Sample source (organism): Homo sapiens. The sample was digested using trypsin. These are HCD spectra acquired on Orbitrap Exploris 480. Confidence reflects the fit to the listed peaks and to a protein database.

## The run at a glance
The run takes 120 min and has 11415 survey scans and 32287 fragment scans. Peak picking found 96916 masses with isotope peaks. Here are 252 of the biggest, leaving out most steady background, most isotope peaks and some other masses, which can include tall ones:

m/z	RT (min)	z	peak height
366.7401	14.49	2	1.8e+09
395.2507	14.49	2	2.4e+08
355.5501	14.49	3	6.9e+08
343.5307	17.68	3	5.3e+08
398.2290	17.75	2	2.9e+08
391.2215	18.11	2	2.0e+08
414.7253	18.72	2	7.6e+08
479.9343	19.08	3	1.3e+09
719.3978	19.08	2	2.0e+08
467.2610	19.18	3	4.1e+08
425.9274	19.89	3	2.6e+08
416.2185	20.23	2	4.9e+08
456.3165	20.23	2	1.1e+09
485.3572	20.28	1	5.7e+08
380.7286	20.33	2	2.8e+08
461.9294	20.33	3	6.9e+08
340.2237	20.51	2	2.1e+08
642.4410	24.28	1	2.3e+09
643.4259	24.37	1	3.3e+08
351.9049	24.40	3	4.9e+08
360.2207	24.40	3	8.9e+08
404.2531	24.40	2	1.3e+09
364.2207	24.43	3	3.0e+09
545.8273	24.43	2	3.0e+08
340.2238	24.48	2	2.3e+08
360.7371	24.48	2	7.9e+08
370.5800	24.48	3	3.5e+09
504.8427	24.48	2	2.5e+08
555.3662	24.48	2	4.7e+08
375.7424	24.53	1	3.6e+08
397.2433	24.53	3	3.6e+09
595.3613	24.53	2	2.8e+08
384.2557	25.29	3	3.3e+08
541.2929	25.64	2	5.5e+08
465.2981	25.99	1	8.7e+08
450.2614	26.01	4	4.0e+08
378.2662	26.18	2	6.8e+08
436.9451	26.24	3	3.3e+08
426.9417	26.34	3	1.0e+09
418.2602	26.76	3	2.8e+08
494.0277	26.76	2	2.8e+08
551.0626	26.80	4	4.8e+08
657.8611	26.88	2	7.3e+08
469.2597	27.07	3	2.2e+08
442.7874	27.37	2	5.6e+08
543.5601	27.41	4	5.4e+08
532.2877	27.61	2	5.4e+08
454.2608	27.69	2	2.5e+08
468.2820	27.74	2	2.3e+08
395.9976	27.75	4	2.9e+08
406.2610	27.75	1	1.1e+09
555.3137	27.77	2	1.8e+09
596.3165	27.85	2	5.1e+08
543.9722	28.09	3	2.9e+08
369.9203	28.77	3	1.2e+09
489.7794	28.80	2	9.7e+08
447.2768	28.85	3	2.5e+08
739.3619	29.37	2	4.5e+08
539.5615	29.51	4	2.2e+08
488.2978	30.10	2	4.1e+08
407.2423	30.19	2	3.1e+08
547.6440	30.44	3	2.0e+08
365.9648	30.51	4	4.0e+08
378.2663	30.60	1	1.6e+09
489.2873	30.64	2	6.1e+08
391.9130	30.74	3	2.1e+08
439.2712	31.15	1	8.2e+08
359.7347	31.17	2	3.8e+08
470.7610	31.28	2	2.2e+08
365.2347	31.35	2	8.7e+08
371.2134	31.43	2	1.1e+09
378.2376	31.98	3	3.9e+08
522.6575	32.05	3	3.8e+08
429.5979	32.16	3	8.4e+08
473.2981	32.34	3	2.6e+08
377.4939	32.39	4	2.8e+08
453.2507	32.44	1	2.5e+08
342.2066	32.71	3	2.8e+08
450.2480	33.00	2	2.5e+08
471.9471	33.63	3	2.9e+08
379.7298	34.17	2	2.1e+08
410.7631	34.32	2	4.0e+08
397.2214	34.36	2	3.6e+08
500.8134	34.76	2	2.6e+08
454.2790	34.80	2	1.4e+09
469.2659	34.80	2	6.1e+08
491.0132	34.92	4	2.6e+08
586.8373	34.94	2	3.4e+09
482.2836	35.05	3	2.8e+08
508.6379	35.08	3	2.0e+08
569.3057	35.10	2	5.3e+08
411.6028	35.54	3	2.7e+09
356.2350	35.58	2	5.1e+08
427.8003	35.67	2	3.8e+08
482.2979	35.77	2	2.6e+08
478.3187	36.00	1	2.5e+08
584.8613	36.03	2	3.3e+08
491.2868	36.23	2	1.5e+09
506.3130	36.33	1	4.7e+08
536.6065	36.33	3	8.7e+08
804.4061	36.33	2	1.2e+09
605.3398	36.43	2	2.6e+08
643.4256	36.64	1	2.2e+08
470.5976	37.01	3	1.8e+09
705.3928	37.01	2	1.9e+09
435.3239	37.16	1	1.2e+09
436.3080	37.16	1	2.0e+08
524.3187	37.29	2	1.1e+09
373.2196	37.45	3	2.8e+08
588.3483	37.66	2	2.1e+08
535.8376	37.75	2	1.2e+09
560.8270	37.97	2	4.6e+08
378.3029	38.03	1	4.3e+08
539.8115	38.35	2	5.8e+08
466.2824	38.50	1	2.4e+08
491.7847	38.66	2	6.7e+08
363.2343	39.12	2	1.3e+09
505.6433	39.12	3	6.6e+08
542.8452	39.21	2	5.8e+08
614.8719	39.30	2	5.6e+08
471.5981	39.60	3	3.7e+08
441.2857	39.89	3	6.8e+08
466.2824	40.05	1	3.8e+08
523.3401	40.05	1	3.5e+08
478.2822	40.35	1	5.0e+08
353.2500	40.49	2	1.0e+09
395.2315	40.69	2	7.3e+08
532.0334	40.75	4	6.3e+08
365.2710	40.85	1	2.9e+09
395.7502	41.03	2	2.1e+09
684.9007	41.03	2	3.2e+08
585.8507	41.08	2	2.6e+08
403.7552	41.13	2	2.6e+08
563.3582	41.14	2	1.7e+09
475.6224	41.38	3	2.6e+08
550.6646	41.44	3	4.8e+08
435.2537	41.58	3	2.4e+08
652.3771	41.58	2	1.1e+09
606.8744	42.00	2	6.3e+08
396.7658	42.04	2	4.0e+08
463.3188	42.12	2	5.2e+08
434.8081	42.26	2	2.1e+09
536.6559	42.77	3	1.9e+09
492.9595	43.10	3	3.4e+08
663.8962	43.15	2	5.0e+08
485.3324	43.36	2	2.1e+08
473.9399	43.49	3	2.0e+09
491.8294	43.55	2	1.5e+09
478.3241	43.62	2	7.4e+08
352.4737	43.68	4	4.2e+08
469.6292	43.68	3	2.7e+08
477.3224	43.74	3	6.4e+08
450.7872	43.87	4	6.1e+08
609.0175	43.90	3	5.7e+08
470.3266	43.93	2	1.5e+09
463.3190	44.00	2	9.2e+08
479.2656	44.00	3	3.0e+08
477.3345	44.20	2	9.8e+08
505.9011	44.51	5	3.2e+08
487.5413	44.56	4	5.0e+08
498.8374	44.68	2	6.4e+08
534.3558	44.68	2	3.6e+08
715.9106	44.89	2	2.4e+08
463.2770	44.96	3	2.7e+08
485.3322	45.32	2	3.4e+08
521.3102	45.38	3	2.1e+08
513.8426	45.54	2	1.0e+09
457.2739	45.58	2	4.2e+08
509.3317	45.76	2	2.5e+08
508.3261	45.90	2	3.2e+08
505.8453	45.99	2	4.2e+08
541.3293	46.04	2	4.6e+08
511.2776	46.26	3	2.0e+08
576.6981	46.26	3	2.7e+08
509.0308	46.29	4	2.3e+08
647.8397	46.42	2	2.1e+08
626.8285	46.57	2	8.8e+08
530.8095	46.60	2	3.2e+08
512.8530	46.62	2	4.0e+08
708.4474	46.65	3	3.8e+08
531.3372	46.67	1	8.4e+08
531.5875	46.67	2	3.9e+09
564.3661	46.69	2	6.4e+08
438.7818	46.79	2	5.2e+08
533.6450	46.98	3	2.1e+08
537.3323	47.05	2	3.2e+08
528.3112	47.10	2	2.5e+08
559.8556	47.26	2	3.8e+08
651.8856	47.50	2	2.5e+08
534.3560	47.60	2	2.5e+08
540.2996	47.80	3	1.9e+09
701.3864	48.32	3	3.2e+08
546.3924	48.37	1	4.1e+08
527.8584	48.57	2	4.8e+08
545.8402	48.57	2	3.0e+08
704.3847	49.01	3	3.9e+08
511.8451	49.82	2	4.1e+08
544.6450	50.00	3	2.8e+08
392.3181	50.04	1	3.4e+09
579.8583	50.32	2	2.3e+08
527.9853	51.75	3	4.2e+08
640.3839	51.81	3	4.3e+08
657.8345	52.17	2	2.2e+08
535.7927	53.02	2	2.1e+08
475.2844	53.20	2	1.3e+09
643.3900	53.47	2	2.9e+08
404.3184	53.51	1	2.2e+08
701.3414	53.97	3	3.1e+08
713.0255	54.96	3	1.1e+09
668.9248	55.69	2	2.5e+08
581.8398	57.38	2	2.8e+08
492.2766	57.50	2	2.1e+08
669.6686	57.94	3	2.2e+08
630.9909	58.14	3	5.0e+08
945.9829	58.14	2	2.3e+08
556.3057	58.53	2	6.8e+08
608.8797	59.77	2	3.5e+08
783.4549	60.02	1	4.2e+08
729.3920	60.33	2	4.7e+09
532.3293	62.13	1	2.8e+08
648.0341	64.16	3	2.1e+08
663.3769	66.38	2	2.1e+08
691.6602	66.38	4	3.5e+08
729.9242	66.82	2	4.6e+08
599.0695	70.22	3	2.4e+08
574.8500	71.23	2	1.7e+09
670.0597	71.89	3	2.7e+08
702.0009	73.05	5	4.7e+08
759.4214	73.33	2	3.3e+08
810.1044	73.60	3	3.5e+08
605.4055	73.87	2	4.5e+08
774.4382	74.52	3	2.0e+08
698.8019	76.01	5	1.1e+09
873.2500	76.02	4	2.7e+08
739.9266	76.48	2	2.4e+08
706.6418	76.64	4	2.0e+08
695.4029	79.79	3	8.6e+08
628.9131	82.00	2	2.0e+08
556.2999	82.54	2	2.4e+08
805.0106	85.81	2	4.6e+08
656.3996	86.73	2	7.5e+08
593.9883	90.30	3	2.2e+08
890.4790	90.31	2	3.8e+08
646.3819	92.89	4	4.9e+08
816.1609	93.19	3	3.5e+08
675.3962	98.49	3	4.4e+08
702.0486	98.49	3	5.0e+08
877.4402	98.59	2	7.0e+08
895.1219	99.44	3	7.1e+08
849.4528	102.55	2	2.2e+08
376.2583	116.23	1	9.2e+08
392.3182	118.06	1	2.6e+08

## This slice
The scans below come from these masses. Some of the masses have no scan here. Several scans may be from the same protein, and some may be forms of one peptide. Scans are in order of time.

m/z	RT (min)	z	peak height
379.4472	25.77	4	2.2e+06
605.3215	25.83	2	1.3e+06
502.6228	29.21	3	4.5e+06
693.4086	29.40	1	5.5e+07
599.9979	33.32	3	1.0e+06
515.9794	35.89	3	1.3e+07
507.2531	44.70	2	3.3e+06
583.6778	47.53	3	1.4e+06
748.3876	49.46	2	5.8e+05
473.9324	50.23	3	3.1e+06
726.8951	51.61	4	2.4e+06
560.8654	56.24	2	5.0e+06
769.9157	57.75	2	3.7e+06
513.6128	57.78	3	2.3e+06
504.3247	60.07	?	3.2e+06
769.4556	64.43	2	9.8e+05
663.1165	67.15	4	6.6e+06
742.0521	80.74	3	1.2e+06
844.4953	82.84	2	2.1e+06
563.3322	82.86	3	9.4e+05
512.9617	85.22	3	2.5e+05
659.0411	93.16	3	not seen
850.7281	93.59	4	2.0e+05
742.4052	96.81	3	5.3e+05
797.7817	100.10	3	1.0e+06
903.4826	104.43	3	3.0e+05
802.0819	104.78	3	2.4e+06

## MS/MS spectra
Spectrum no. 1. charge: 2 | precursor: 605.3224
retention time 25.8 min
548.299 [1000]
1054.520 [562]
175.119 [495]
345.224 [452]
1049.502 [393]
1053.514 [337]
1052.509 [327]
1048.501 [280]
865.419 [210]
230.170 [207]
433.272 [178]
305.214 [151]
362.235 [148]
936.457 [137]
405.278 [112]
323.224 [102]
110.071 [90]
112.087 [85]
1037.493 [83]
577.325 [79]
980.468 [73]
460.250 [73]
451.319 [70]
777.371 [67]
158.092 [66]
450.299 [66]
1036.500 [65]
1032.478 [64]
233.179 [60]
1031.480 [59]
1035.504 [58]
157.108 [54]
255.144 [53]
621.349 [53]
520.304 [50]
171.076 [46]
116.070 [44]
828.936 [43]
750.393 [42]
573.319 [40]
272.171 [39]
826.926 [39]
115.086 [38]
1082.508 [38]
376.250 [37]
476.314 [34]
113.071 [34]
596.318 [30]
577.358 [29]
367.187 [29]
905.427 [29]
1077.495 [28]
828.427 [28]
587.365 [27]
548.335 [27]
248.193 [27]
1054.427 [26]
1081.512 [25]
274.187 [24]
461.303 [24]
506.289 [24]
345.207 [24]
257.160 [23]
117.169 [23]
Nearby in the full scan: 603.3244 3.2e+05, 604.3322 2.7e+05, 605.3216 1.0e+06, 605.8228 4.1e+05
Assignments: y1 +R (175.12), y2 +V (274.19), y3 +A (345.22), y4 +D (460.25), y7 +STE (777.37), b1 +[+304.2071]-Q (433.27), b2 +S (520.30), b3 +T (621.35), b4 +E (750.39), b5 +D (865.42), b6 +A (936.46), y1-18 (157.11), y1-17 (158.09), y2-17 (257.16), a1 (405.28), parent-18^2+ (596.32), imm R-17 (112.09), intact tag (305.21)
Matches:
#1 [+304.2071]-QSTEDAVR | firm
Protein: Trafficking protein particle complex subunit 8 (TRAPPC8, Q9Y2L5)

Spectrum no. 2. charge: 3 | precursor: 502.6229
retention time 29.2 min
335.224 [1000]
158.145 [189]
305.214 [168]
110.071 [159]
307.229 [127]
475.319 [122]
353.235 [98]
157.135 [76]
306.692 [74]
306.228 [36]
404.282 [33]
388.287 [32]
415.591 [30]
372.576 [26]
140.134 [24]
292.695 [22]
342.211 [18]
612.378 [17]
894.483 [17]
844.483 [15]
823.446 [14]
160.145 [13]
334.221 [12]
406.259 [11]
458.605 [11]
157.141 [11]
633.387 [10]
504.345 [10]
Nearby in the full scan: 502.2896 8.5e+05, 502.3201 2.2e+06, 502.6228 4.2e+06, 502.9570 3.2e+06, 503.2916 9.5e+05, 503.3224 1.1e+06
Assignments: y4 (823.45), y5 +A (894.48), b1 +[+304.2071]-V (404.28), b2 +A (475.32), b3 +H (612.38), b3^2+ (306.69), b4^2+ +A (342.21), imm H (110.07), intact tag (305.21)
Matches:
#1 [+304.2071]-VAHAK[+304.2071]EEN | firm
Protein: Isoform 3 of Tropomyosin alpha-1 chain (TPM1, P09493-3) (or a close relative)

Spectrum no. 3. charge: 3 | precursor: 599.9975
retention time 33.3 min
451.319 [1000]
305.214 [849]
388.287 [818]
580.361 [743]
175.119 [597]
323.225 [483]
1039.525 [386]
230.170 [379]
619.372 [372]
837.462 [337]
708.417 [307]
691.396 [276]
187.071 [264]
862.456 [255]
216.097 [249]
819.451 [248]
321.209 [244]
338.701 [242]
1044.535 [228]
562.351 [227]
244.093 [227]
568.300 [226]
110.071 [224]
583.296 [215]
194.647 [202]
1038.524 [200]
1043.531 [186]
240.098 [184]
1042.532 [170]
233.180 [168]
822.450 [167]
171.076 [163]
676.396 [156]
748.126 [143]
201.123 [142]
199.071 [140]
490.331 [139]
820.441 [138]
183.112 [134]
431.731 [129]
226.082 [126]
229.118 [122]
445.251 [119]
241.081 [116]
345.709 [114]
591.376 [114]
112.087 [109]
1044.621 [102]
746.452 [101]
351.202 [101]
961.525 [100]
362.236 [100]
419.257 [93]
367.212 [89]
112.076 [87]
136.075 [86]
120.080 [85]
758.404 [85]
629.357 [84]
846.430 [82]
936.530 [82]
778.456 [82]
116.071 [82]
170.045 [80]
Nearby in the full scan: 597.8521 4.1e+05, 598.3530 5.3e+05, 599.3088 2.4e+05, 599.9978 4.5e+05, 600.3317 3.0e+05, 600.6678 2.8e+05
Assignments: y1 +K[+304.2071] (451.32), y2 +E (580.36), y3 +Q (708.42), y4 +E (837.46), y5 +V (936.53), b2 +NE (244.09), b3 +K[+304.2071] (676.40), b3^2+ (338.70), b4^2+ +G (367.21), b5 +E (862.46), b5^2+ (431.73), b6 +V (961.53), y2-18 (562.35), y3-17 (691.40), y3-18^2+ (345.71), y4-18 (819.45), y4-17 (820.44), b2-18 (226.08), a2 (216.10), internal-EK[+304.2071]G (619.37), intact tag (305.21)
Matches:
#1 NEK[+304.2071]GEVEQEK[+304.2071] | firm
Protein: Plasma membrane calcium-transporting ATPase 4 (ATP2B4, P23634)

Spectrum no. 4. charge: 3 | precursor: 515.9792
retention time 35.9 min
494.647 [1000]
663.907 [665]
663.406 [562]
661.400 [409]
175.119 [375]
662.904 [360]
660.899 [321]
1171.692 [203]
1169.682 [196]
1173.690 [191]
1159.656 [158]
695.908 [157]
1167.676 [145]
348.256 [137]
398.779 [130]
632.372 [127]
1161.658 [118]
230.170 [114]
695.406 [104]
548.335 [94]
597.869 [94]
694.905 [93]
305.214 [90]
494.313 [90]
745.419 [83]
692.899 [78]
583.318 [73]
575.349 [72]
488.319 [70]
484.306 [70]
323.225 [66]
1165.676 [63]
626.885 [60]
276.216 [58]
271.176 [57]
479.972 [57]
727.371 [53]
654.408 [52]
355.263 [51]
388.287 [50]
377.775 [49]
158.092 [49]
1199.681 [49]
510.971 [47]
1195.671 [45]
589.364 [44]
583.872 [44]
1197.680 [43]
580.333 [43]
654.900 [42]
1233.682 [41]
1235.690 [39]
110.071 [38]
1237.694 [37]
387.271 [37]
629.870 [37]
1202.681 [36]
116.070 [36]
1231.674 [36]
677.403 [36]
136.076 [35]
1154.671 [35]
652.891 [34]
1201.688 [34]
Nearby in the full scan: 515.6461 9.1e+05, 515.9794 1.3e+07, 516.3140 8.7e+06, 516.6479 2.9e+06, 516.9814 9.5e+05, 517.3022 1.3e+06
Assignments: y1 +R (175.12), y3 +VI (387.27), y4 +T (488.32), y5 +S (575.35), b5 (1159.66), b5^2+ (580.33), b6^2+ +V (629.87), y1-17 (158.09), y2-17 (271.18), y7-64 (745.42), b7-18^2+ (677.40), parent-64^3+ (494.65), intact tag (305.21)
Matches:
#1 [+304.2071]-K[+304.2071]SM[+15.9949]STVIR | good
Protein: Plasma membrane calcium-transporting ATPase 4 (ATP2B4, P23634) (or a close relative)

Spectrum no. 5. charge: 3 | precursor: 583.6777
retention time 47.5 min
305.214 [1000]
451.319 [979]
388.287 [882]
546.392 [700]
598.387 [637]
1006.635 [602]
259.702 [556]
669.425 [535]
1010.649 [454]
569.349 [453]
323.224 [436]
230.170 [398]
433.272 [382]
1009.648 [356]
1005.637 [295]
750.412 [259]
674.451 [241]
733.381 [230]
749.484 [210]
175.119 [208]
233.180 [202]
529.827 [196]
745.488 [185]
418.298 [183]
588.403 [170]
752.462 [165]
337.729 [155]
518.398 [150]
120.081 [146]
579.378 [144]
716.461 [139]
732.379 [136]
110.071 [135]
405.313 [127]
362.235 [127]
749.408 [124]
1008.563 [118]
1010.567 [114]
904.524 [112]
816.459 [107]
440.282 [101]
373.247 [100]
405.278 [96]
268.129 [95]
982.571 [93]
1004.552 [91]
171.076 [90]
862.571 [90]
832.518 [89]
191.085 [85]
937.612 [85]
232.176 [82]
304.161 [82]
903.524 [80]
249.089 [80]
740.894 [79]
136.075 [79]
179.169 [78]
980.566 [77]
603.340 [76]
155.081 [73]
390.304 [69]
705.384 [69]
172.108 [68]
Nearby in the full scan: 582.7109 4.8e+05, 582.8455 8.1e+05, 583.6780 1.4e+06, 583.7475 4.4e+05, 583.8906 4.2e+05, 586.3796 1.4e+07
Assignments: y1 +K[+304.2071] (451.32), y2 +F (598.39), y3 +A (669.43), y4 +M[+15.9949] (816.46), b2 +K[+304.2071]I (546.39), b3 +Q (674.45), b3^2+ (337.73), b4 +A (745.49), b4^2+ (373.25), b5 +S (832.52), y4-64 (752.46), a1 (405.31), a2 (518.40), imm F (120.08), intact tag (305.21)
Matches:
#1 K[+304.2071]IQASTM[+15.9949]AFK[+304.2071] | good
Protein: Transgelin-2 (TAGLN2, P37802)

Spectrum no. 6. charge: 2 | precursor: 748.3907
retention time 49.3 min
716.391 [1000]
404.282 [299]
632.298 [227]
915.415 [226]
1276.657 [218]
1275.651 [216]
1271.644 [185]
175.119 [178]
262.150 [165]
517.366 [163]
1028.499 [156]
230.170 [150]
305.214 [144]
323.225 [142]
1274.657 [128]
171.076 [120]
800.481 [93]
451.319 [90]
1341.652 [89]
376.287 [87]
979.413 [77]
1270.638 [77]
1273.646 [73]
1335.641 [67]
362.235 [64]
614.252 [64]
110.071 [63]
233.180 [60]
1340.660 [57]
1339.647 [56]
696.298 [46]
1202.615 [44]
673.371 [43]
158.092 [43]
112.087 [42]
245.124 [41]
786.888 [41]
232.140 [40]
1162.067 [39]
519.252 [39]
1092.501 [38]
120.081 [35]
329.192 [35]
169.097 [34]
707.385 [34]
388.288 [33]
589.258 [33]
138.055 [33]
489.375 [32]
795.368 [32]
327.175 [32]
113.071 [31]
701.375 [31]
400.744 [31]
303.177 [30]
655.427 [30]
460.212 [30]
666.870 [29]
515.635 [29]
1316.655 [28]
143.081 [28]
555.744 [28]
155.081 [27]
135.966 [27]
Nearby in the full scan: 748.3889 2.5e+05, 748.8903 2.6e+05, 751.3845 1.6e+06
Assignments: y1 +R (175.12), y2 +S (262.15), y6 (696.30), y9 +PAN[+0.9840] (979.41), y10 +L (1092.50), b1 +[+304.2071]-V (404.28), b2 +L (517.37), b5 +PAN[+0.9840] (800.48), y1-17 (158.09), y2-17 (245.12), y6-64 (632.30), y9-64 (915.42), y10-64 (1028.50), a1 (376.29), a2 (489.38), parent-64^2+ (716.39), imm R-17 (112.09), intact tag (305.21)
Matches:
#1 [+304.2071]-VLPAN[+0.9840]SM[+15.9949]AESR | firm
Protein: Plasma membrane calcium-transporting ATPase 4 (ATP2B4, P23634)

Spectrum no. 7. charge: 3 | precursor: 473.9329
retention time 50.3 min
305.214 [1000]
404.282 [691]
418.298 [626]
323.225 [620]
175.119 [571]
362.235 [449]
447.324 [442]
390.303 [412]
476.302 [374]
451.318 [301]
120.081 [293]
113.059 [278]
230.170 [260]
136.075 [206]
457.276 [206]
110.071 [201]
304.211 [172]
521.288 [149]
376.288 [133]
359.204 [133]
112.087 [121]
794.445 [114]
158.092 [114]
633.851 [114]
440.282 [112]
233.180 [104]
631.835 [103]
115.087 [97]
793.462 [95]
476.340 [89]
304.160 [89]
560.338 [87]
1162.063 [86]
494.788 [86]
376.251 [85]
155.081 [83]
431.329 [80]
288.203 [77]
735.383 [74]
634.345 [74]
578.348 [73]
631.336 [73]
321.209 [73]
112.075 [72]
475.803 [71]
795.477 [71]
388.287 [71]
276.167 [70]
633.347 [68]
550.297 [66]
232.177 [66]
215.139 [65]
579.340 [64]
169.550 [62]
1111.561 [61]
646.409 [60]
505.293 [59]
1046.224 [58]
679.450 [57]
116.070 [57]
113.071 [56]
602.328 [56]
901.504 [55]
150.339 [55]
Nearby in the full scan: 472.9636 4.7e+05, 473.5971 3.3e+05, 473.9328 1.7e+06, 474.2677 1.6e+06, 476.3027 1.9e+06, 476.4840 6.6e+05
Assignments: nothing assigned
Matches: none found

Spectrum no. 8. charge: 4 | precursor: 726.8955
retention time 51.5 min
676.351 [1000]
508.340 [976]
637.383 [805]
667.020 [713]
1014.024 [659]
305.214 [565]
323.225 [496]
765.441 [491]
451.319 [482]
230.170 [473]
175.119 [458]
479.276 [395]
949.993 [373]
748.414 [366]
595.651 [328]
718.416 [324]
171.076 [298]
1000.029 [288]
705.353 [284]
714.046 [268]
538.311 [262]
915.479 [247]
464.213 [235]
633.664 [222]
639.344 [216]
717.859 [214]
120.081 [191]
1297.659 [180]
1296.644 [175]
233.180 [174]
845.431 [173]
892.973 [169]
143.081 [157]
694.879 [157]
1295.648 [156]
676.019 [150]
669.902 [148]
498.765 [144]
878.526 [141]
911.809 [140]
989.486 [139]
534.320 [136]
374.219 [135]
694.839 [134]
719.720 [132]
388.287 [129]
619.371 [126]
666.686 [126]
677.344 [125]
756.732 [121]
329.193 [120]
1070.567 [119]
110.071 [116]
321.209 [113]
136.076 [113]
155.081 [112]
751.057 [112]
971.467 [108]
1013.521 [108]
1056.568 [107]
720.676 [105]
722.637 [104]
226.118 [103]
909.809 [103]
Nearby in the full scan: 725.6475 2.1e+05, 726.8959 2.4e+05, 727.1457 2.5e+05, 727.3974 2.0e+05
Assignments: y1 +K[+304.2071] (451.32), y2 +G (508.34), y3 +E (637.38), y4 +Q (765.44), y5 +L (878.53), b4^2+ (534.32), b7^2+ +PRN[+0.9840] (718.42), b7^3+ (479.28), b10^2+ +FSD (892.97), b10^3+ (595.65), b11^2+ +N (949.99), b11^3+ (633.66), b12^2+ +Q (1014.02), b12^3+ (676.35), b13^2+ +L (1070.57), b13^3+ (714.05), b14^3+ +Q (756.73), y3-18 (619.37), y4-17 (748.41), y4-18^2+ (374.22), parent-17^4+ (722.64), imm F (120.08), intact tag (305.21)
Matches:
#1 [+304.2071]-SK[+304.2071]ENPRN[+0.9840]FSDNQLQEGK[+304.2071] | good
Protein: Transgelin-2 (TAGLN2, P37802)

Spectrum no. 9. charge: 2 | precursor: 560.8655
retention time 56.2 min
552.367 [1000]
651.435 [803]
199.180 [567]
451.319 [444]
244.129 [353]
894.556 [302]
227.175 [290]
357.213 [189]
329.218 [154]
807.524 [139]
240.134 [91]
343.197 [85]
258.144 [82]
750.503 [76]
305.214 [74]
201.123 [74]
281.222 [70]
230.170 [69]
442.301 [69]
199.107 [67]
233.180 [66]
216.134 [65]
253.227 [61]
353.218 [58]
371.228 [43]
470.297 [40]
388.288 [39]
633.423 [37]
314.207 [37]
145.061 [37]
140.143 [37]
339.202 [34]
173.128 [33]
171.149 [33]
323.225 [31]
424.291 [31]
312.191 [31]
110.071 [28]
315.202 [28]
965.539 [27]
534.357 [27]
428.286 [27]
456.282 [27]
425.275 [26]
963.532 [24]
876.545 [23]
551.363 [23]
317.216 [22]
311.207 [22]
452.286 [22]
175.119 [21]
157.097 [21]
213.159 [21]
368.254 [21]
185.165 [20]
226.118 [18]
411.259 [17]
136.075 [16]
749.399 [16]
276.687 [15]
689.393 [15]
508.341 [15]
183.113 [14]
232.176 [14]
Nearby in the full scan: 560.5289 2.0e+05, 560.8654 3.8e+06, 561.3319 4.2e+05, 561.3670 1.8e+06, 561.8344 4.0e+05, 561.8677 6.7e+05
Assignments: y1 +K[+304.2071] (451.32), y2 +T (552.37), y3 +V (651.44), y4 +V (750.50), y5 +G (807.52), y6 +S (894.56), b2 +IL (227.18), b3 +S (314.21), b4 +G (371.23), b5 +V (470.30), y2-18 (534.36), y3-18 (633.42), y6-18 (876.55), b4-18 (353.22), b5-18 (452.29), a2 (199.18), a5 (442.30), internal-SG (145.06), internal-GV (157.10), internal-LS-28 (173.13), internal-LS-18 (183.11), internal-LS (201.12), internal-SGV-18 (226.12), internal-LSG-18 (240.13), internal-SGV (244.13), internal-LSG (258.14), internal-SGVV (343.20), internal-LSGV (357.21), intact tag (305.21)
Matches:
#1 ILSGVVTK[+304.2071] | firm
Protein: Small ribosomal subunit protein uS17 (RPS11, P62280)

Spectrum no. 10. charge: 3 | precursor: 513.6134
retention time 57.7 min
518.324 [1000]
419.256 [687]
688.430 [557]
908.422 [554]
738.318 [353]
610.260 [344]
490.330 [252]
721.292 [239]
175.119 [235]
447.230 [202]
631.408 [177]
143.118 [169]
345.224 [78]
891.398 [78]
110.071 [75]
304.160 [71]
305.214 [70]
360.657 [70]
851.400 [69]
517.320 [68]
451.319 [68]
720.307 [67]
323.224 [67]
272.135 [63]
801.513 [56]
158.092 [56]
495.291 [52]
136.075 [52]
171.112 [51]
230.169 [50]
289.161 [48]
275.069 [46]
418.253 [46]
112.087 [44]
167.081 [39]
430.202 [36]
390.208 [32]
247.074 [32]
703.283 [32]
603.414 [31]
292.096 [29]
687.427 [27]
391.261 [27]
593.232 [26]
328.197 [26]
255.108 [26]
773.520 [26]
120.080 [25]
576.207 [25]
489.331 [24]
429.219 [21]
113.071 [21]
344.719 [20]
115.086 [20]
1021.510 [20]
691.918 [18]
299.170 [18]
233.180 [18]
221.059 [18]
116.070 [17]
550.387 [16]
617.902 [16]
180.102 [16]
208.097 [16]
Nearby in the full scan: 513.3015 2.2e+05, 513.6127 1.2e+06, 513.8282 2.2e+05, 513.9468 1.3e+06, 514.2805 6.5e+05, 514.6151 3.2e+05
Assignments: y1 +R (175.12), y2 +N (289.16), y3 +T (390.21), y4 +G (447.23), y5 +M[+31.9898] (610.26), y6 +Q (738.32), y7 +L (851.40), y8 +G (908.42), y9 +I (1021.51), b1 +[+304.2071]-N (419.26), b2 +V (518.32), b3 +I (631.41), b4 +G (688.43), b5 +L (801.51), y1-17 (158.09), y2-17 (272.14), y4-18 (429.22), y4-17 (430.20), y5-17 (593.23), y6-18 (720.31), y6-17 (721.29), y6-18^2+ (360.66), y8-17 (891.40), a1 (391.26), a2 (490.33), a3 (603.41), a5 (773.52), internal-IG-28 (143.12), internal-IG (171.11), internal-M[+31.9898]G (221.06), internal-QM[+31.9898] (292.10), internal-GLQ (299.17), imm R-17 (112.09), intact tag (305.21)
Matches:
#1 [+304.2071]-NVIGLQM[+31.9898]GTNR | good
Protein: Transgelin-2 (TAGLN2, P37802)

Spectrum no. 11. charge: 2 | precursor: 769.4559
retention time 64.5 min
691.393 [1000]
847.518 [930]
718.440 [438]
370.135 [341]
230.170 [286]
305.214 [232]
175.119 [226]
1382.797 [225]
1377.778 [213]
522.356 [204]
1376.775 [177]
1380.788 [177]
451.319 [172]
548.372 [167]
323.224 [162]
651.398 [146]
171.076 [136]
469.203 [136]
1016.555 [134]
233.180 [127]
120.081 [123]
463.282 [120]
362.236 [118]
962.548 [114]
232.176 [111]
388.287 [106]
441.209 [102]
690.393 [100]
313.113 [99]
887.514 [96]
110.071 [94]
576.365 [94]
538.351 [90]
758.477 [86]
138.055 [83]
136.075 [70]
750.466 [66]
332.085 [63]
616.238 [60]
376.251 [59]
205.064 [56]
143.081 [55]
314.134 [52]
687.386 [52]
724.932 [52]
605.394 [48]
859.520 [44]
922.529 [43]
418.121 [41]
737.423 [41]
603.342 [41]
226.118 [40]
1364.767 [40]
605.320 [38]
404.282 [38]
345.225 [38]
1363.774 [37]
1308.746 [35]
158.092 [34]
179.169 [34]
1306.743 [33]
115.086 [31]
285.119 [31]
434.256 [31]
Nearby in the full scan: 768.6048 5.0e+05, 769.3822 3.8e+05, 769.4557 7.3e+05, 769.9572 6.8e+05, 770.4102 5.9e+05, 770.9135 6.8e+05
Assignments: y2 +K[+304.2071]A (522.36), y3 +E (651.40), y4 +V (750.47), y5 +P (847.52), y6 +D (962.55), b1 +[+304.2071]-G (362.24), b2 +T (463.28), b3 +L (576.37), b4 +D (691.39), b6 +PV (887.51), b7 +E (1016.56), b8^2+ +K[+304.2071] (724.93), a3 (548.37), a6 (859.52), intact tag (305.21)
Matches:
#1 [+304.2071]-GTLDPVEK[+304.2071]A | firm
Protein: Heat shock cognate 71 kDa protein (HSPA8, P11142)

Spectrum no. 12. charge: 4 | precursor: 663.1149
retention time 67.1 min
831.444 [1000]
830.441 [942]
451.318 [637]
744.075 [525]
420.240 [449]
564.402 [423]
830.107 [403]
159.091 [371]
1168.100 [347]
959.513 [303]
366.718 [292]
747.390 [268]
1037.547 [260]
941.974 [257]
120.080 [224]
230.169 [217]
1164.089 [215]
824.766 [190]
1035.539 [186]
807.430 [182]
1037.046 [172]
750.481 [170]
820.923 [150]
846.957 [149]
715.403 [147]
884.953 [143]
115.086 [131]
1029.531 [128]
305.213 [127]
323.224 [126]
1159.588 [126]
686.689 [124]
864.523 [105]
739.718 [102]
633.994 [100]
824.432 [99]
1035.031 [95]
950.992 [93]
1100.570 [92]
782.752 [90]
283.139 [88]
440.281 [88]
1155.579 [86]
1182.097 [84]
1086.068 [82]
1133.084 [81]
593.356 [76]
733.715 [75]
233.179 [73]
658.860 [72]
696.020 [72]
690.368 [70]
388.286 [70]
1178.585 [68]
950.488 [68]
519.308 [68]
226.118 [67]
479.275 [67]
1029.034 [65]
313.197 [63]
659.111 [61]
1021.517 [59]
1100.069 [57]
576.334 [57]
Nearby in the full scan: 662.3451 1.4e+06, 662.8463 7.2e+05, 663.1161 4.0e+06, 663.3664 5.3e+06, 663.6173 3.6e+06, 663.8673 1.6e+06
Assignments: y1 +K[+304.2071] (451.32), y2 +L (564.40), y3 +W (750.48), y4 +N (864.52), y11^2+ (846.96), y13^2+ +PQ (959.51), y16^3+ +VGR (744.08), b1 +[+304.2071]-D (420.24), b2 +V (519.31), b3 +G (576.33), b4^2+ +R (366.72), b6^2+ +PQ (479.28), b14^2+ (950.49), b14^3+ (633.99), b15^3+ +W (696.02), b16^2+ +L (1100.07), b16^3+ (733.72), y13-17^2+ (950.99), b4-17 (715.40), b10-17^2+ (690.37), b11-17^2+ (747.39), b12-17^2+ (820.92), b13-17^2+ (884.95), b14-17^2+ (941.97), parent-17^4+ (658.86), internal-PQ (226.12), internal-QPG (283.14), internal-VGR (313.20), imm F (120.08), imm W (159.09), intact tag (305.21), parent-17^4+ 13C (659.11), b16^2+ 13C (1100.57)
Matches:
#1 [+304.2071]-DVGRPQPGRENFQNWLK[+304.2071] | firm
Protein: Transgelin-2 (TAGLN2, P37802)

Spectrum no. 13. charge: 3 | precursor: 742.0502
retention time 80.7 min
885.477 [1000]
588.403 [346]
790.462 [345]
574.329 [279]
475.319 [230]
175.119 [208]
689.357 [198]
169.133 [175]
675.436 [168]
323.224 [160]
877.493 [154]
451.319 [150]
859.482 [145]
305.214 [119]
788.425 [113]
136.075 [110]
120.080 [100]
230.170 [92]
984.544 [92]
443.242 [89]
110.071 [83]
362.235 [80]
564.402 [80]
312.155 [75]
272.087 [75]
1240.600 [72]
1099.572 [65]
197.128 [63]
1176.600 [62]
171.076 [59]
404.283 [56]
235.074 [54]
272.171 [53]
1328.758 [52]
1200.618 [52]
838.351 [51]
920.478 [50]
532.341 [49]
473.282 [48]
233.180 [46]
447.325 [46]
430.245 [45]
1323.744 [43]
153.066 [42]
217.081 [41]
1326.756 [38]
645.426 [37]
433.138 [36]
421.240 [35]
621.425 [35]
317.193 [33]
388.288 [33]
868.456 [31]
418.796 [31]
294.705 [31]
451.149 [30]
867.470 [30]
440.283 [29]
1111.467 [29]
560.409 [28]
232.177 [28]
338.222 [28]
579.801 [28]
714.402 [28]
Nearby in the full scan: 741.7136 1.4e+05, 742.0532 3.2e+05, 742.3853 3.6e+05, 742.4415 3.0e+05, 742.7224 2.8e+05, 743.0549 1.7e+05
Assignments: y1 +R (175.12), y3 +AA (317.19), y5 +GV (473.28), y6 +T (574.33), y7 +D (689.36), y8 +V (788.43), y9 +P (885.48), y9^2+ (443.24), y10 +V (984.54), y11 +D (1099.57), y12 +T (1200.62), b1 +[+304.2071]-G (362.24), b2 +L (475.32), b3 +L (588.40), b4 +S (675.44), b5 +D (790.46), b6 +S (877.49), b9 +M[+15.9949]TD (1240.60), y9-18 (867.47), y9-17 (868.46), b6-18 (859.48), b9-64 (1176.60), a2 (447.33), a3 (560.41), internal-VP-28 (169.13), internal-VP (197.13), internal-TD (217.08), internal-SM[+15.9949] (235.07), internal-DVP (312.16), internal-DSM[+15.9949]T (451.15), intact tag (305.21)
Matches:
#1 [+304.2071]-GLLSDSM[+15.9949]TDVPVDTGVAAR | firm
Protein: Tumor protein D54 (TPD52L2, O43399)

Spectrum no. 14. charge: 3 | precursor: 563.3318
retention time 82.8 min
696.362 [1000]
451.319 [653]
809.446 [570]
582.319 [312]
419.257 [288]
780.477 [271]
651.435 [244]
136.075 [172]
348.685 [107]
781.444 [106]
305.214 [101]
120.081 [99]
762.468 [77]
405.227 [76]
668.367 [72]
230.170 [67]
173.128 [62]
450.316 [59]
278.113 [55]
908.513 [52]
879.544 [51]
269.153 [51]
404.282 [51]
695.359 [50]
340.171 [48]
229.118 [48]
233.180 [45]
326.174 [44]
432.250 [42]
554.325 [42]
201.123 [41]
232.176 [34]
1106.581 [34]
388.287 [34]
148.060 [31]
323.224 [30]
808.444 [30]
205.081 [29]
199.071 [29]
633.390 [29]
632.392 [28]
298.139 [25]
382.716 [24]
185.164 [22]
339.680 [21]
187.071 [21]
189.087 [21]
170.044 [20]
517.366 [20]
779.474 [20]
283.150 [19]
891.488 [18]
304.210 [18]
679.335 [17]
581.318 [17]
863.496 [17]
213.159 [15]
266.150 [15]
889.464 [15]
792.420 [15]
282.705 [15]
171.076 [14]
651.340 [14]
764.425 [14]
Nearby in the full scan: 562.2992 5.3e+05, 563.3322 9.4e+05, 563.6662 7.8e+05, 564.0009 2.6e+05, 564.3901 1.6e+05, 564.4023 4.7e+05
Assignments: y1 +K[+304.2071] (451.32), y2^2+ +L (282.71), y3 +S (651.44), y4 +E (780.48), y5 +V (879.54), b1 +[+304.2071]-N (419.26), b2 +Y (582.32), b3 +N (696.36), b4 +L (809.45), b5 +V (908.51), y4-18 (762.47), b3-17 (679.34), b4-17 (792.42), b5-17 (891.49), b7-18 (1106.58), a2 (554.33), a3 (668.37), internal-SL-28 (173.13), internal-LV-28 (185.16), internal-SL (201.12), internal-LV (213.16), internal-VE (229.12), internal-YN (278.11), imm Y (136.08), intact tag (305.21)
Matches:
#1 [+304.2071]-NYNLVESLK[+304.2071] | firm
Protein: Heparin cofactor 2 (SERPIND1, P05546)

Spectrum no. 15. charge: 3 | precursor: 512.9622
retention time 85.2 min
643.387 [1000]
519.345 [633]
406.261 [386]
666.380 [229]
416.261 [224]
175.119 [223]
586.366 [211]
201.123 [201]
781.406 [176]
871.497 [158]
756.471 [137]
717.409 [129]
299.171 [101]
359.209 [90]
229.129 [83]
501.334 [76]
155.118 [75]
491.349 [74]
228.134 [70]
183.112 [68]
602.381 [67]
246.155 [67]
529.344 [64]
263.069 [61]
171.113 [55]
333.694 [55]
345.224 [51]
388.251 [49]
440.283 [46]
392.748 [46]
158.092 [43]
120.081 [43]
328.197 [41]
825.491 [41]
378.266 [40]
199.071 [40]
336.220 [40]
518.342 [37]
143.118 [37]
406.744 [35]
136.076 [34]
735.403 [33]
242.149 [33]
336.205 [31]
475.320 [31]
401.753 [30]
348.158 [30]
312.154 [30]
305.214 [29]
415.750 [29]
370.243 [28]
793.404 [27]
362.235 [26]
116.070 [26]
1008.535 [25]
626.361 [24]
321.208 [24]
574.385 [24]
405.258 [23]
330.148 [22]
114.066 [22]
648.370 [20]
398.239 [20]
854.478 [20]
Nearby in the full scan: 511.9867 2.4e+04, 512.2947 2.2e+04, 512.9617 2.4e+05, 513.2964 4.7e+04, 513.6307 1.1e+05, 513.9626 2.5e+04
Assignments: y1 +R (175.12), y2 +A (246.16), y3 +V (345.22), y4 +A (416.26), y5 +L (529.34), y6 +G (586.37), y7 +G (643.39), y8 +L (756.47), y9 +N[+0.9840] (871.50), b1 +[+304.2071]-T (406.26), b2 +L (519.35), b3 +M[+15.9949] (666.38), b4 +N[+0.9840] (781.41), b7 +LGG (1008.54), y1-17 (158.09), y2-17 (229.13), y3-17 (328.20), y7-17 (626.36), y9-17 (854.48), b2-18 (501.33), b3-64 (602.38), b3-18 (648.37), b4-64 (717.41), a1 (378.27), a2 (491.35), internal-LG-28 (143.12), internal-LG (171.11), internal-LGG (228.13), internal-GLA (242.15), internal-M[+15.9949]N[+0.9840] (263.07), internal-GGLA (299.17), intact tag (305.21)
Matches:
#1 [+304.2071]-TLM[+15.9949]N[+0.9840]LGGLAVAR | firm
Protein: Transgelin-2 (TAGLN2, P37802)

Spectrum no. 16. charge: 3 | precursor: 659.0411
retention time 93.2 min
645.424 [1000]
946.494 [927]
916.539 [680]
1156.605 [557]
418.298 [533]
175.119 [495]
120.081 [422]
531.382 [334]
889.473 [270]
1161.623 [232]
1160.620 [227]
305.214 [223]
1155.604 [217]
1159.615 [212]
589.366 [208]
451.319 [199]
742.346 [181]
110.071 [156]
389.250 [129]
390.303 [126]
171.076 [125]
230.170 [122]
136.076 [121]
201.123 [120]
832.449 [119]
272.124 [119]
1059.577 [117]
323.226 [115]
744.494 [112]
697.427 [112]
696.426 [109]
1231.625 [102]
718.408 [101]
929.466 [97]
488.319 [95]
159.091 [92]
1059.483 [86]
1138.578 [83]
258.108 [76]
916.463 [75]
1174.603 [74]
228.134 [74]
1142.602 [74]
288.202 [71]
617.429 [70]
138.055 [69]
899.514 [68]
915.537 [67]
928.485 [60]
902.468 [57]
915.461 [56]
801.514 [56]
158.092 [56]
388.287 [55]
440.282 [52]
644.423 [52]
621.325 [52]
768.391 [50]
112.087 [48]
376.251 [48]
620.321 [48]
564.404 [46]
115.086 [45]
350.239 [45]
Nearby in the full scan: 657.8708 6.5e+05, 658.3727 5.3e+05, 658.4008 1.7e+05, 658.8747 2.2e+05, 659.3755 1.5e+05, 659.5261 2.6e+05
Assignments: y1 +R (175.12), y2 +L (288.20), y3 +T (389.25), y4 +V (488.32), y5 +T (589.37), y6 +E (718.41), y7 +N (832.45), y8 +G (889.47), y9 +G (946.49), y10 +I (1059.58), y11 +D (1174.60), y12 +G (1231.63), b1 +[+304.2071]-I (418.30), b2 +L (531.38), b3 +N (645.42), b4 +V (744.49), b5 +G (801.51), b6 +D (916.54), y1-17 (158.09), y9-18 (928.49), y9-17 (929.47), b6-17 (899.51), a1 (390.30), a3 (617.43), internal-TV (201.12), internal-LN (228.13), internal-VGD (272.12), imm R-17 (112.09), intact tag (305.21)
Matches:
#1 [+304.2071]-ILNVGDIGGNETVTLR | firm
Protein: Protein-glutamine gamma-glutamyltransferase K (TGM1, P22735)

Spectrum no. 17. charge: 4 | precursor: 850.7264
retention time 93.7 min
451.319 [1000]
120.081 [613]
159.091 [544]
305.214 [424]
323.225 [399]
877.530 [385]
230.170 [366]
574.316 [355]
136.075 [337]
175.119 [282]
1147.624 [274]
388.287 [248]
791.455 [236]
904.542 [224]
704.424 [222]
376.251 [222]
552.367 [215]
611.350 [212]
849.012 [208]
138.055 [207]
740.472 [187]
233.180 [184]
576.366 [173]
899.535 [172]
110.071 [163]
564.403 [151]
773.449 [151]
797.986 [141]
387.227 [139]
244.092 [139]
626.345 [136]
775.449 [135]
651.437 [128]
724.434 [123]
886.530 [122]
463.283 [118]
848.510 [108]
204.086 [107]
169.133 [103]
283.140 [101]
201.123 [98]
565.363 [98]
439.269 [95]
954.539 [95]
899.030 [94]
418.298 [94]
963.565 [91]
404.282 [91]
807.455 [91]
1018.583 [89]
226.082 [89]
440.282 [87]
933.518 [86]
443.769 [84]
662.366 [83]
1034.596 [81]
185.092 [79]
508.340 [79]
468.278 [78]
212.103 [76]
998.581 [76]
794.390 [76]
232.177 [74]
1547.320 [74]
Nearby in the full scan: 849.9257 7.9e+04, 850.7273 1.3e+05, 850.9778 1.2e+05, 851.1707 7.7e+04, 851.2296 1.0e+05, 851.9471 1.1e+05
Assignments: y1 +K[+304.2071] (451.32), y2 +T (552.37), y3 +V (651.44), y5 +PE (877.53), y5^2+ (439.27), y8^2+ +GK[+304.2071]L (740.47), y9^2+ +D (797.99), y10^2+ +T (848.51), y11^2+ +T (899.03), y13^2+ +AQ (998.58), b2 +[+304.2071]-SA (463.28), b3 +L (576.37), b4 +Q (704.42), b5 +S (791.46), b6 +I (904.54), b7 +N (1018.58), b8 +E (1147.62), b5-18 (773.45), b6-18 (886.53), imm W (159.09), intact tag (305.21), y10^2+ 13C (849.01), y11^2+ 13C (899.54)
Matches:
#1 [+304.2071]-SALQSINEWAAQTTDGK[+304.2071]LPEVTK[+304.2071] | firm
Protein: Serpin H1 (SERPINH1, P50454)

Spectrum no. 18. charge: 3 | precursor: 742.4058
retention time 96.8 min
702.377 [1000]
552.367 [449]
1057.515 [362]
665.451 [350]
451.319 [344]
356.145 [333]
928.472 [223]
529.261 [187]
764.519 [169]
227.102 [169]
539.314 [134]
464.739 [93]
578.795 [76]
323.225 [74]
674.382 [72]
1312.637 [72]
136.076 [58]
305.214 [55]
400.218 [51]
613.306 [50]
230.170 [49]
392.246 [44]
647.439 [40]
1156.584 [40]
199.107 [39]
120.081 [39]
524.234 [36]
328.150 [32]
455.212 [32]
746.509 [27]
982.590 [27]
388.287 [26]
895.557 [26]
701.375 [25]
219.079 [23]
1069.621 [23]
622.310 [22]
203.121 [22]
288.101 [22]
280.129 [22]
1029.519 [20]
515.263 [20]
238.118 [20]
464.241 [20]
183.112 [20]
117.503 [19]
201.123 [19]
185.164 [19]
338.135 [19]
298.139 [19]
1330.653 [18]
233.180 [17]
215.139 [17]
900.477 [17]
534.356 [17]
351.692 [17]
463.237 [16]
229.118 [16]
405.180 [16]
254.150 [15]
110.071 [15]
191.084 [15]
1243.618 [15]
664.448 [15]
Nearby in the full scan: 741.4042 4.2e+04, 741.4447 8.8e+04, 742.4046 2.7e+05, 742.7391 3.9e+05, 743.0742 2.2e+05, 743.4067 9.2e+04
Assignments: y1 +K[+304.2071] (451.32), y2 +T (552.37), y3 +L (665.45), y4 +V (764.52), y5 +M (895.56), y6 +S (982.59), y7 +S (1069.62), b1 +[+304.2071]-S (392.25), b2 +F (539.31), b3 +Y (702.38), b5 +PE (928.47), b6 +E (1057.52), b7 +V (1156.58), b8 +S (1243.62), b9 +S (1330.65), y2-18 (534.36), y3-18 (647.44), y4-18 (746.51), b9-18 (1312.64), a3 (674.38), a5 (900.48), a6 (1029.52), internal-SM-28 (191.08), internal-PE-28 (199.11), internal-EV-28 (201.12), internal-LT (215.14), internal-SM (219.08), internal-PE (227.10), internal-EV (229.12), internal-PEE-18 (338.14), internal-PEE (356.15), internal-VSSM (405.18), internal-PEEV (455.21), imm F (120.08), imm Y (136.08), intact tag (305.21)
Matches:
#1 [+304.2071]-SFYPEEVSSMVLTK[+304.2071] | firm
Protein: Heat shock cognate 71 kDa protein (HSPA8, P11142)

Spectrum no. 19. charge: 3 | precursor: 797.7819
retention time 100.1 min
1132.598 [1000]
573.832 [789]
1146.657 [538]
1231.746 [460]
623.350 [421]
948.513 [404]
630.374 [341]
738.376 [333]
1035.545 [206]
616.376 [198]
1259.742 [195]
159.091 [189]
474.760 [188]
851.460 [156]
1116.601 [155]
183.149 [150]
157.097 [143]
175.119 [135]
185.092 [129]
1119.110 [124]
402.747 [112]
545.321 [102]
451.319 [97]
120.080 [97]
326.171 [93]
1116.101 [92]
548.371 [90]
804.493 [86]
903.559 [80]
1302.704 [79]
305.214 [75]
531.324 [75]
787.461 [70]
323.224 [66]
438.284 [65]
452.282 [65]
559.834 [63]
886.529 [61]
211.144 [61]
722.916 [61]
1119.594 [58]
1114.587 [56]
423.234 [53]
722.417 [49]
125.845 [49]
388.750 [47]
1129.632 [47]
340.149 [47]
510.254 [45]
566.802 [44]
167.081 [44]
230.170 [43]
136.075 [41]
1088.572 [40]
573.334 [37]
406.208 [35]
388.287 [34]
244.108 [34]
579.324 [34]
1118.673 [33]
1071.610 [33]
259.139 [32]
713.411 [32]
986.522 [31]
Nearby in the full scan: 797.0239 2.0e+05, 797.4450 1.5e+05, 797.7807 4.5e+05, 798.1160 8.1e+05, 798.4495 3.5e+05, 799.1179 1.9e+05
Assignments: y1 +R (175.12), y3 +FT (423.23), y5 +TV (623.35), y6 +D (738.38), y7 +I (851.46), y8 +P (948.51), y8^2+ (474.76), y9 +S (1035.55), y10 +P (1132.60), y10^2+ (566.80), y12 +GI (1302.70), b4 (804.49), b4^2+ (402.75), b5 +V (903.56), b5^2+ (452.28), b6^2+ +W (545.32), b7 +G (1146.66), b7^2+ (573.83), b8 +I (1259.74), b8^2+ (630.37), b10^2+ +PS (722.42), y2-17 (259.14), y3-17 (406.21), y10-18 (1114.59), b4-17 (787.46), b5-17 (886.53), b7-17 (1129.63), b10-18^2+ (713.41), a8 (1231.75), internal-PS-28 (157.10), internal-PS-18 (167.08), internal-IP-28 (183.15), internal-PS (185.09), internal-IP (211.14), internal-WG (244.11), internal-PID (326.17), internal-PSPID (510.25), imm F (120.08), imm W (159.09), intact tag (305.21), b10^2+ 13C (722.92)
Matches:
#1 [+304.2071]-RITEVWGIPSPIDTVFTR | firm
Protein: Proteoglycan 4 (PRG4, Q92954)

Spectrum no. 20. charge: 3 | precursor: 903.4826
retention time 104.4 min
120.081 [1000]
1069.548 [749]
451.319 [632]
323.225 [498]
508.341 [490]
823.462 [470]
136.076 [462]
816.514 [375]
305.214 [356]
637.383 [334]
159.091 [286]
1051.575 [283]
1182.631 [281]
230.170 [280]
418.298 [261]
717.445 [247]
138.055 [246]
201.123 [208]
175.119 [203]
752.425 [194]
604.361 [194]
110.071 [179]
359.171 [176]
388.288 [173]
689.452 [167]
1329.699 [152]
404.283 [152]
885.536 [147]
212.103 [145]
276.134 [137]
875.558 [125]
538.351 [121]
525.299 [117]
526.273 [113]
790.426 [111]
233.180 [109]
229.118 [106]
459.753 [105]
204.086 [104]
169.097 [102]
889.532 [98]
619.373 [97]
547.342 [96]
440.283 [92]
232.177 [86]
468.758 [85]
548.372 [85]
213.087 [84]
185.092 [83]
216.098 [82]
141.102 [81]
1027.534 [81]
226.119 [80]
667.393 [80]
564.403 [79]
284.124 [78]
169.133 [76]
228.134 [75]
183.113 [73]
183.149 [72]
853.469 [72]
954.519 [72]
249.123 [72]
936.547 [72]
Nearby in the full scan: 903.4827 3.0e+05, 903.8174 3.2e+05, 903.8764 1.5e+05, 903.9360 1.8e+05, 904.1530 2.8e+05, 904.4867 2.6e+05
Assignments: y1 +K[+304.2071] (451.32), y2 +G (508.34), y3 +E (637.38), y4 +W (823.46), y5 +L (936.55), y6 +D (1051.58), b2 +[+304.2071]-YG (525.30), b4 +IN (752.43), b5 +T (853.47), b6 +T (954.52), b7 +D (1069.55), b8 +I (1182.63), b9 +F (1329.70), y3-18 (619.37), a1 (440.28), internal-TV-18 (183.11), internal-TV (201.12), internal-NT (216.10), internal-IN (228.13), internal-DI (229.12), internal-FQ (276.13), imm F (120.08), imm Y (136.08), imm W (159.09), intact tag (305.21)
Matches:
#1 [+304.2071]-YGINTTDIFQTVDLWEGK[+304.2071] | firm
Protein: Transgelin-2 (TAGLN2, P37802)

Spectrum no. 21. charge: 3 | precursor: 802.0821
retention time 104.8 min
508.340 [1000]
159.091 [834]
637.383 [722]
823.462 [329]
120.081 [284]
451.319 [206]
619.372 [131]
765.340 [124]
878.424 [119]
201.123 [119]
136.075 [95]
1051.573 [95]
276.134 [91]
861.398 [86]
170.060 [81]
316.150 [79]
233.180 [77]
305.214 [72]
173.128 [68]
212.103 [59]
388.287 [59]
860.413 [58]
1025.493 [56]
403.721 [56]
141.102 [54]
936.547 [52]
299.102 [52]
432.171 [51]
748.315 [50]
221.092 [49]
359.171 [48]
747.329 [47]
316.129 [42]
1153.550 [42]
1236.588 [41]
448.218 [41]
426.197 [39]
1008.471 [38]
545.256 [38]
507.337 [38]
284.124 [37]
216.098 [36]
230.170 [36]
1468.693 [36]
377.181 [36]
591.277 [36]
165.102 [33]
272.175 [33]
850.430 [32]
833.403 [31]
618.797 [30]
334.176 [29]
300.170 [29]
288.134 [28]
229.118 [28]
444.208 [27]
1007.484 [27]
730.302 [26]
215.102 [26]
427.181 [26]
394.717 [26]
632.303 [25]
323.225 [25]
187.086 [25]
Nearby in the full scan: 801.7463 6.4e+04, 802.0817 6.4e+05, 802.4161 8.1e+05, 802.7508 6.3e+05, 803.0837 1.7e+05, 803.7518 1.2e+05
Compared with scan 20, this peptide measures about 304.20 Da lighter. The peaks in common include that scan's y1, y2, y3, y4, y5 and y6. Shifted by that mass: that scan's b2 to 221.09, b4 to 448.22, b7 to 765.34, b8 to 878.42, b9 to 1025.49.
Assignments: y1 +K[+304.2071] (451.32), y2 +G (508.34), y3 +E (637.38), y4 +W (823.46), y5 +L (936.55), y6 +D (1051.57), b2 +YG (221.09), b3 +I (334.18), b4 +N (448.22), b7 +TTD (765.34), b8 +I (878.42), b9 +F (1025.49), b10 +Q (1153.55), b13 +TVD (1468.69), y3-18 (619.37), y4-17^2+ (403.72), b6-18 (632.30), b7-18 (747.33), b7-17 (748.32), b8-18 (860.41), b8-17 (861.40), b9-18 (1007.48), b9-17 (1008.47), b11-18 (1236.59), a8 (850.43), internal-TV-28 (173.13), internal-TV (201.12), internal-VD (215.10), internal-NT (216.10), internal-DI (229.12), internal-LW-28 (272.18), internal-FQ (276.13), internal-WE-28 (288.13), internal-LW (300.17), internal-WE (316.13), internal-TVD (316.15), internal-FQT-18 (359.17), internal-FQT (377.18), internal-NTTD (432.17), internal-QTVD (444.21), imm F (120.08), imm Y (136.08), imm W (159.09), intact tag (305.21)
Matches:
#1 YGINTTDIFQTVDLWEGK[+304.2071] | firm
Protein: Transgelin-2 (TAGLN2, P37802)

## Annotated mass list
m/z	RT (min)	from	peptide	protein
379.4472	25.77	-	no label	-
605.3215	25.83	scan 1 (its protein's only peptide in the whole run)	[+304.2071]-QSTEDAVR	TRAPPC8 (rests on one peptide)
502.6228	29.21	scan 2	[+304.2071]-VAHAK[+304.2071]EEN	TPM1 (or a close relative)
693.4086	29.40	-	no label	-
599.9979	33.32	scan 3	NEK[+304.2071]GEVEQEK[+304.2071]	ATP2B4
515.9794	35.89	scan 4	[+304.2071]-K[+304.2071]SM[+15.9949]STVIR	ATP2B4 (or a close relative)
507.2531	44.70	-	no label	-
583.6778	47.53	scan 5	K[+304.2071]IQASTM[+15.9949]AFK[+304.2071]	TAGLN2
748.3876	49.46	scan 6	[+304.2071]-VLPAN[+0.9840]SM[+15.9949]AESR	ATP2B4
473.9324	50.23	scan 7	no label	-
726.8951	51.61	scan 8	[+304.2071]-SK[+304.2071]ENPRN[+0.9840]FSDNQLQEGK[+304.2071]	TAGLN2
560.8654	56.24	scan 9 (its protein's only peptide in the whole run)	ILSGVVTK[+304.2071]	RPS11 (rests on one peptide)
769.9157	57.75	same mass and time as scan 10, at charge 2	[+304.2071]-NVIGLQM[+31.9898]GTNR	TAGLN2
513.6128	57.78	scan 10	[+304.2071]-NVIGLQM[+31.9898]GTNR	TAGLN2
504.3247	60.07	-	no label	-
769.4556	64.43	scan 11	[+304.2071]-GTLDPVEK[+304.2071]A	HSPA8
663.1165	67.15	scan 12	[+304.2071]-DVGRPQPGRENFQNWLK[+304.2071]	TAGLN2
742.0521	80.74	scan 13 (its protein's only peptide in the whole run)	[+304.2071]-GLLSDSM[+15.9949]TDVPVDTGVAAR	TPD52L2 (rests on one peptide)
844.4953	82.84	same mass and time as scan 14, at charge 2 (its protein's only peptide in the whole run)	[+304.2071]-NYNLVESLK[+304.2071]	SERPIND1 (rests on one peptide)
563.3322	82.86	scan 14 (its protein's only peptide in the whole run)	[+304.2071]-NYNLVESLK[+304.2071]	SERPIND1 (rests on one peptide)
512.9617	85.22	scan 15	[+304.2071]-TLM[+15.9949]N[+0.9840]LGGLAVAR	TAGLN2
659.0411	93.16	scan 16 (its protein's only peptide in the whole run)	[+304.2071]-ILNVGDIGGNETVTLR	TGM1 (rests on one peptide)
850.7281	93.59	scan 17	[+304.2071]-SALQSINEWAAQTTDGK[+304.2071]LPEVTK[+304.2071]	SERPINH1
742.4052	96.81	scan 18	[+304.2071]-SFYPEEVSSMVLTK[+304.2071]	HSPA8
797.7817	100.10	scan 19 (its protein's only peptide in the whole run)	[+304.2071]-RITEVWGIPSPIDTVFTR	PRG4 (rests on one peptide)
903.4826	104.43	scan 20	[+304.2071]-YGINTTDIFQTVDLWEGK[+304.2071]	TAGLN2
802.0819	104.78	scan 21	YGINTTDIFQTVDLWEGK[+304.2071]	TAGLN2

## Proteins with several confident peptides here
- Scans 3, 4 and 6: 3 peptides of Plasma membrane calcium-transporting ATPase 4 (ATP2B4, P23634). These scans cover residues 8-18, 573-580 and 733-742 of its 1241 residues. 1 of the peptides could also come from a close relative.
- Scans 5, 8, 10, 12, 15, 20 and 21: 6 peptides of Transgelin-2 (TAGLN2, P37802). These scans cover residues 41-57, 79-88, 103-120, 128-139 and 155-182 of its 199 residues.
- Scans 11 and 18: 2 peptides of Heat shock cognate 71 kDa protein (HSPA8, P11142). These scans cover residues 113-126 and 312-320 of its 646 residues.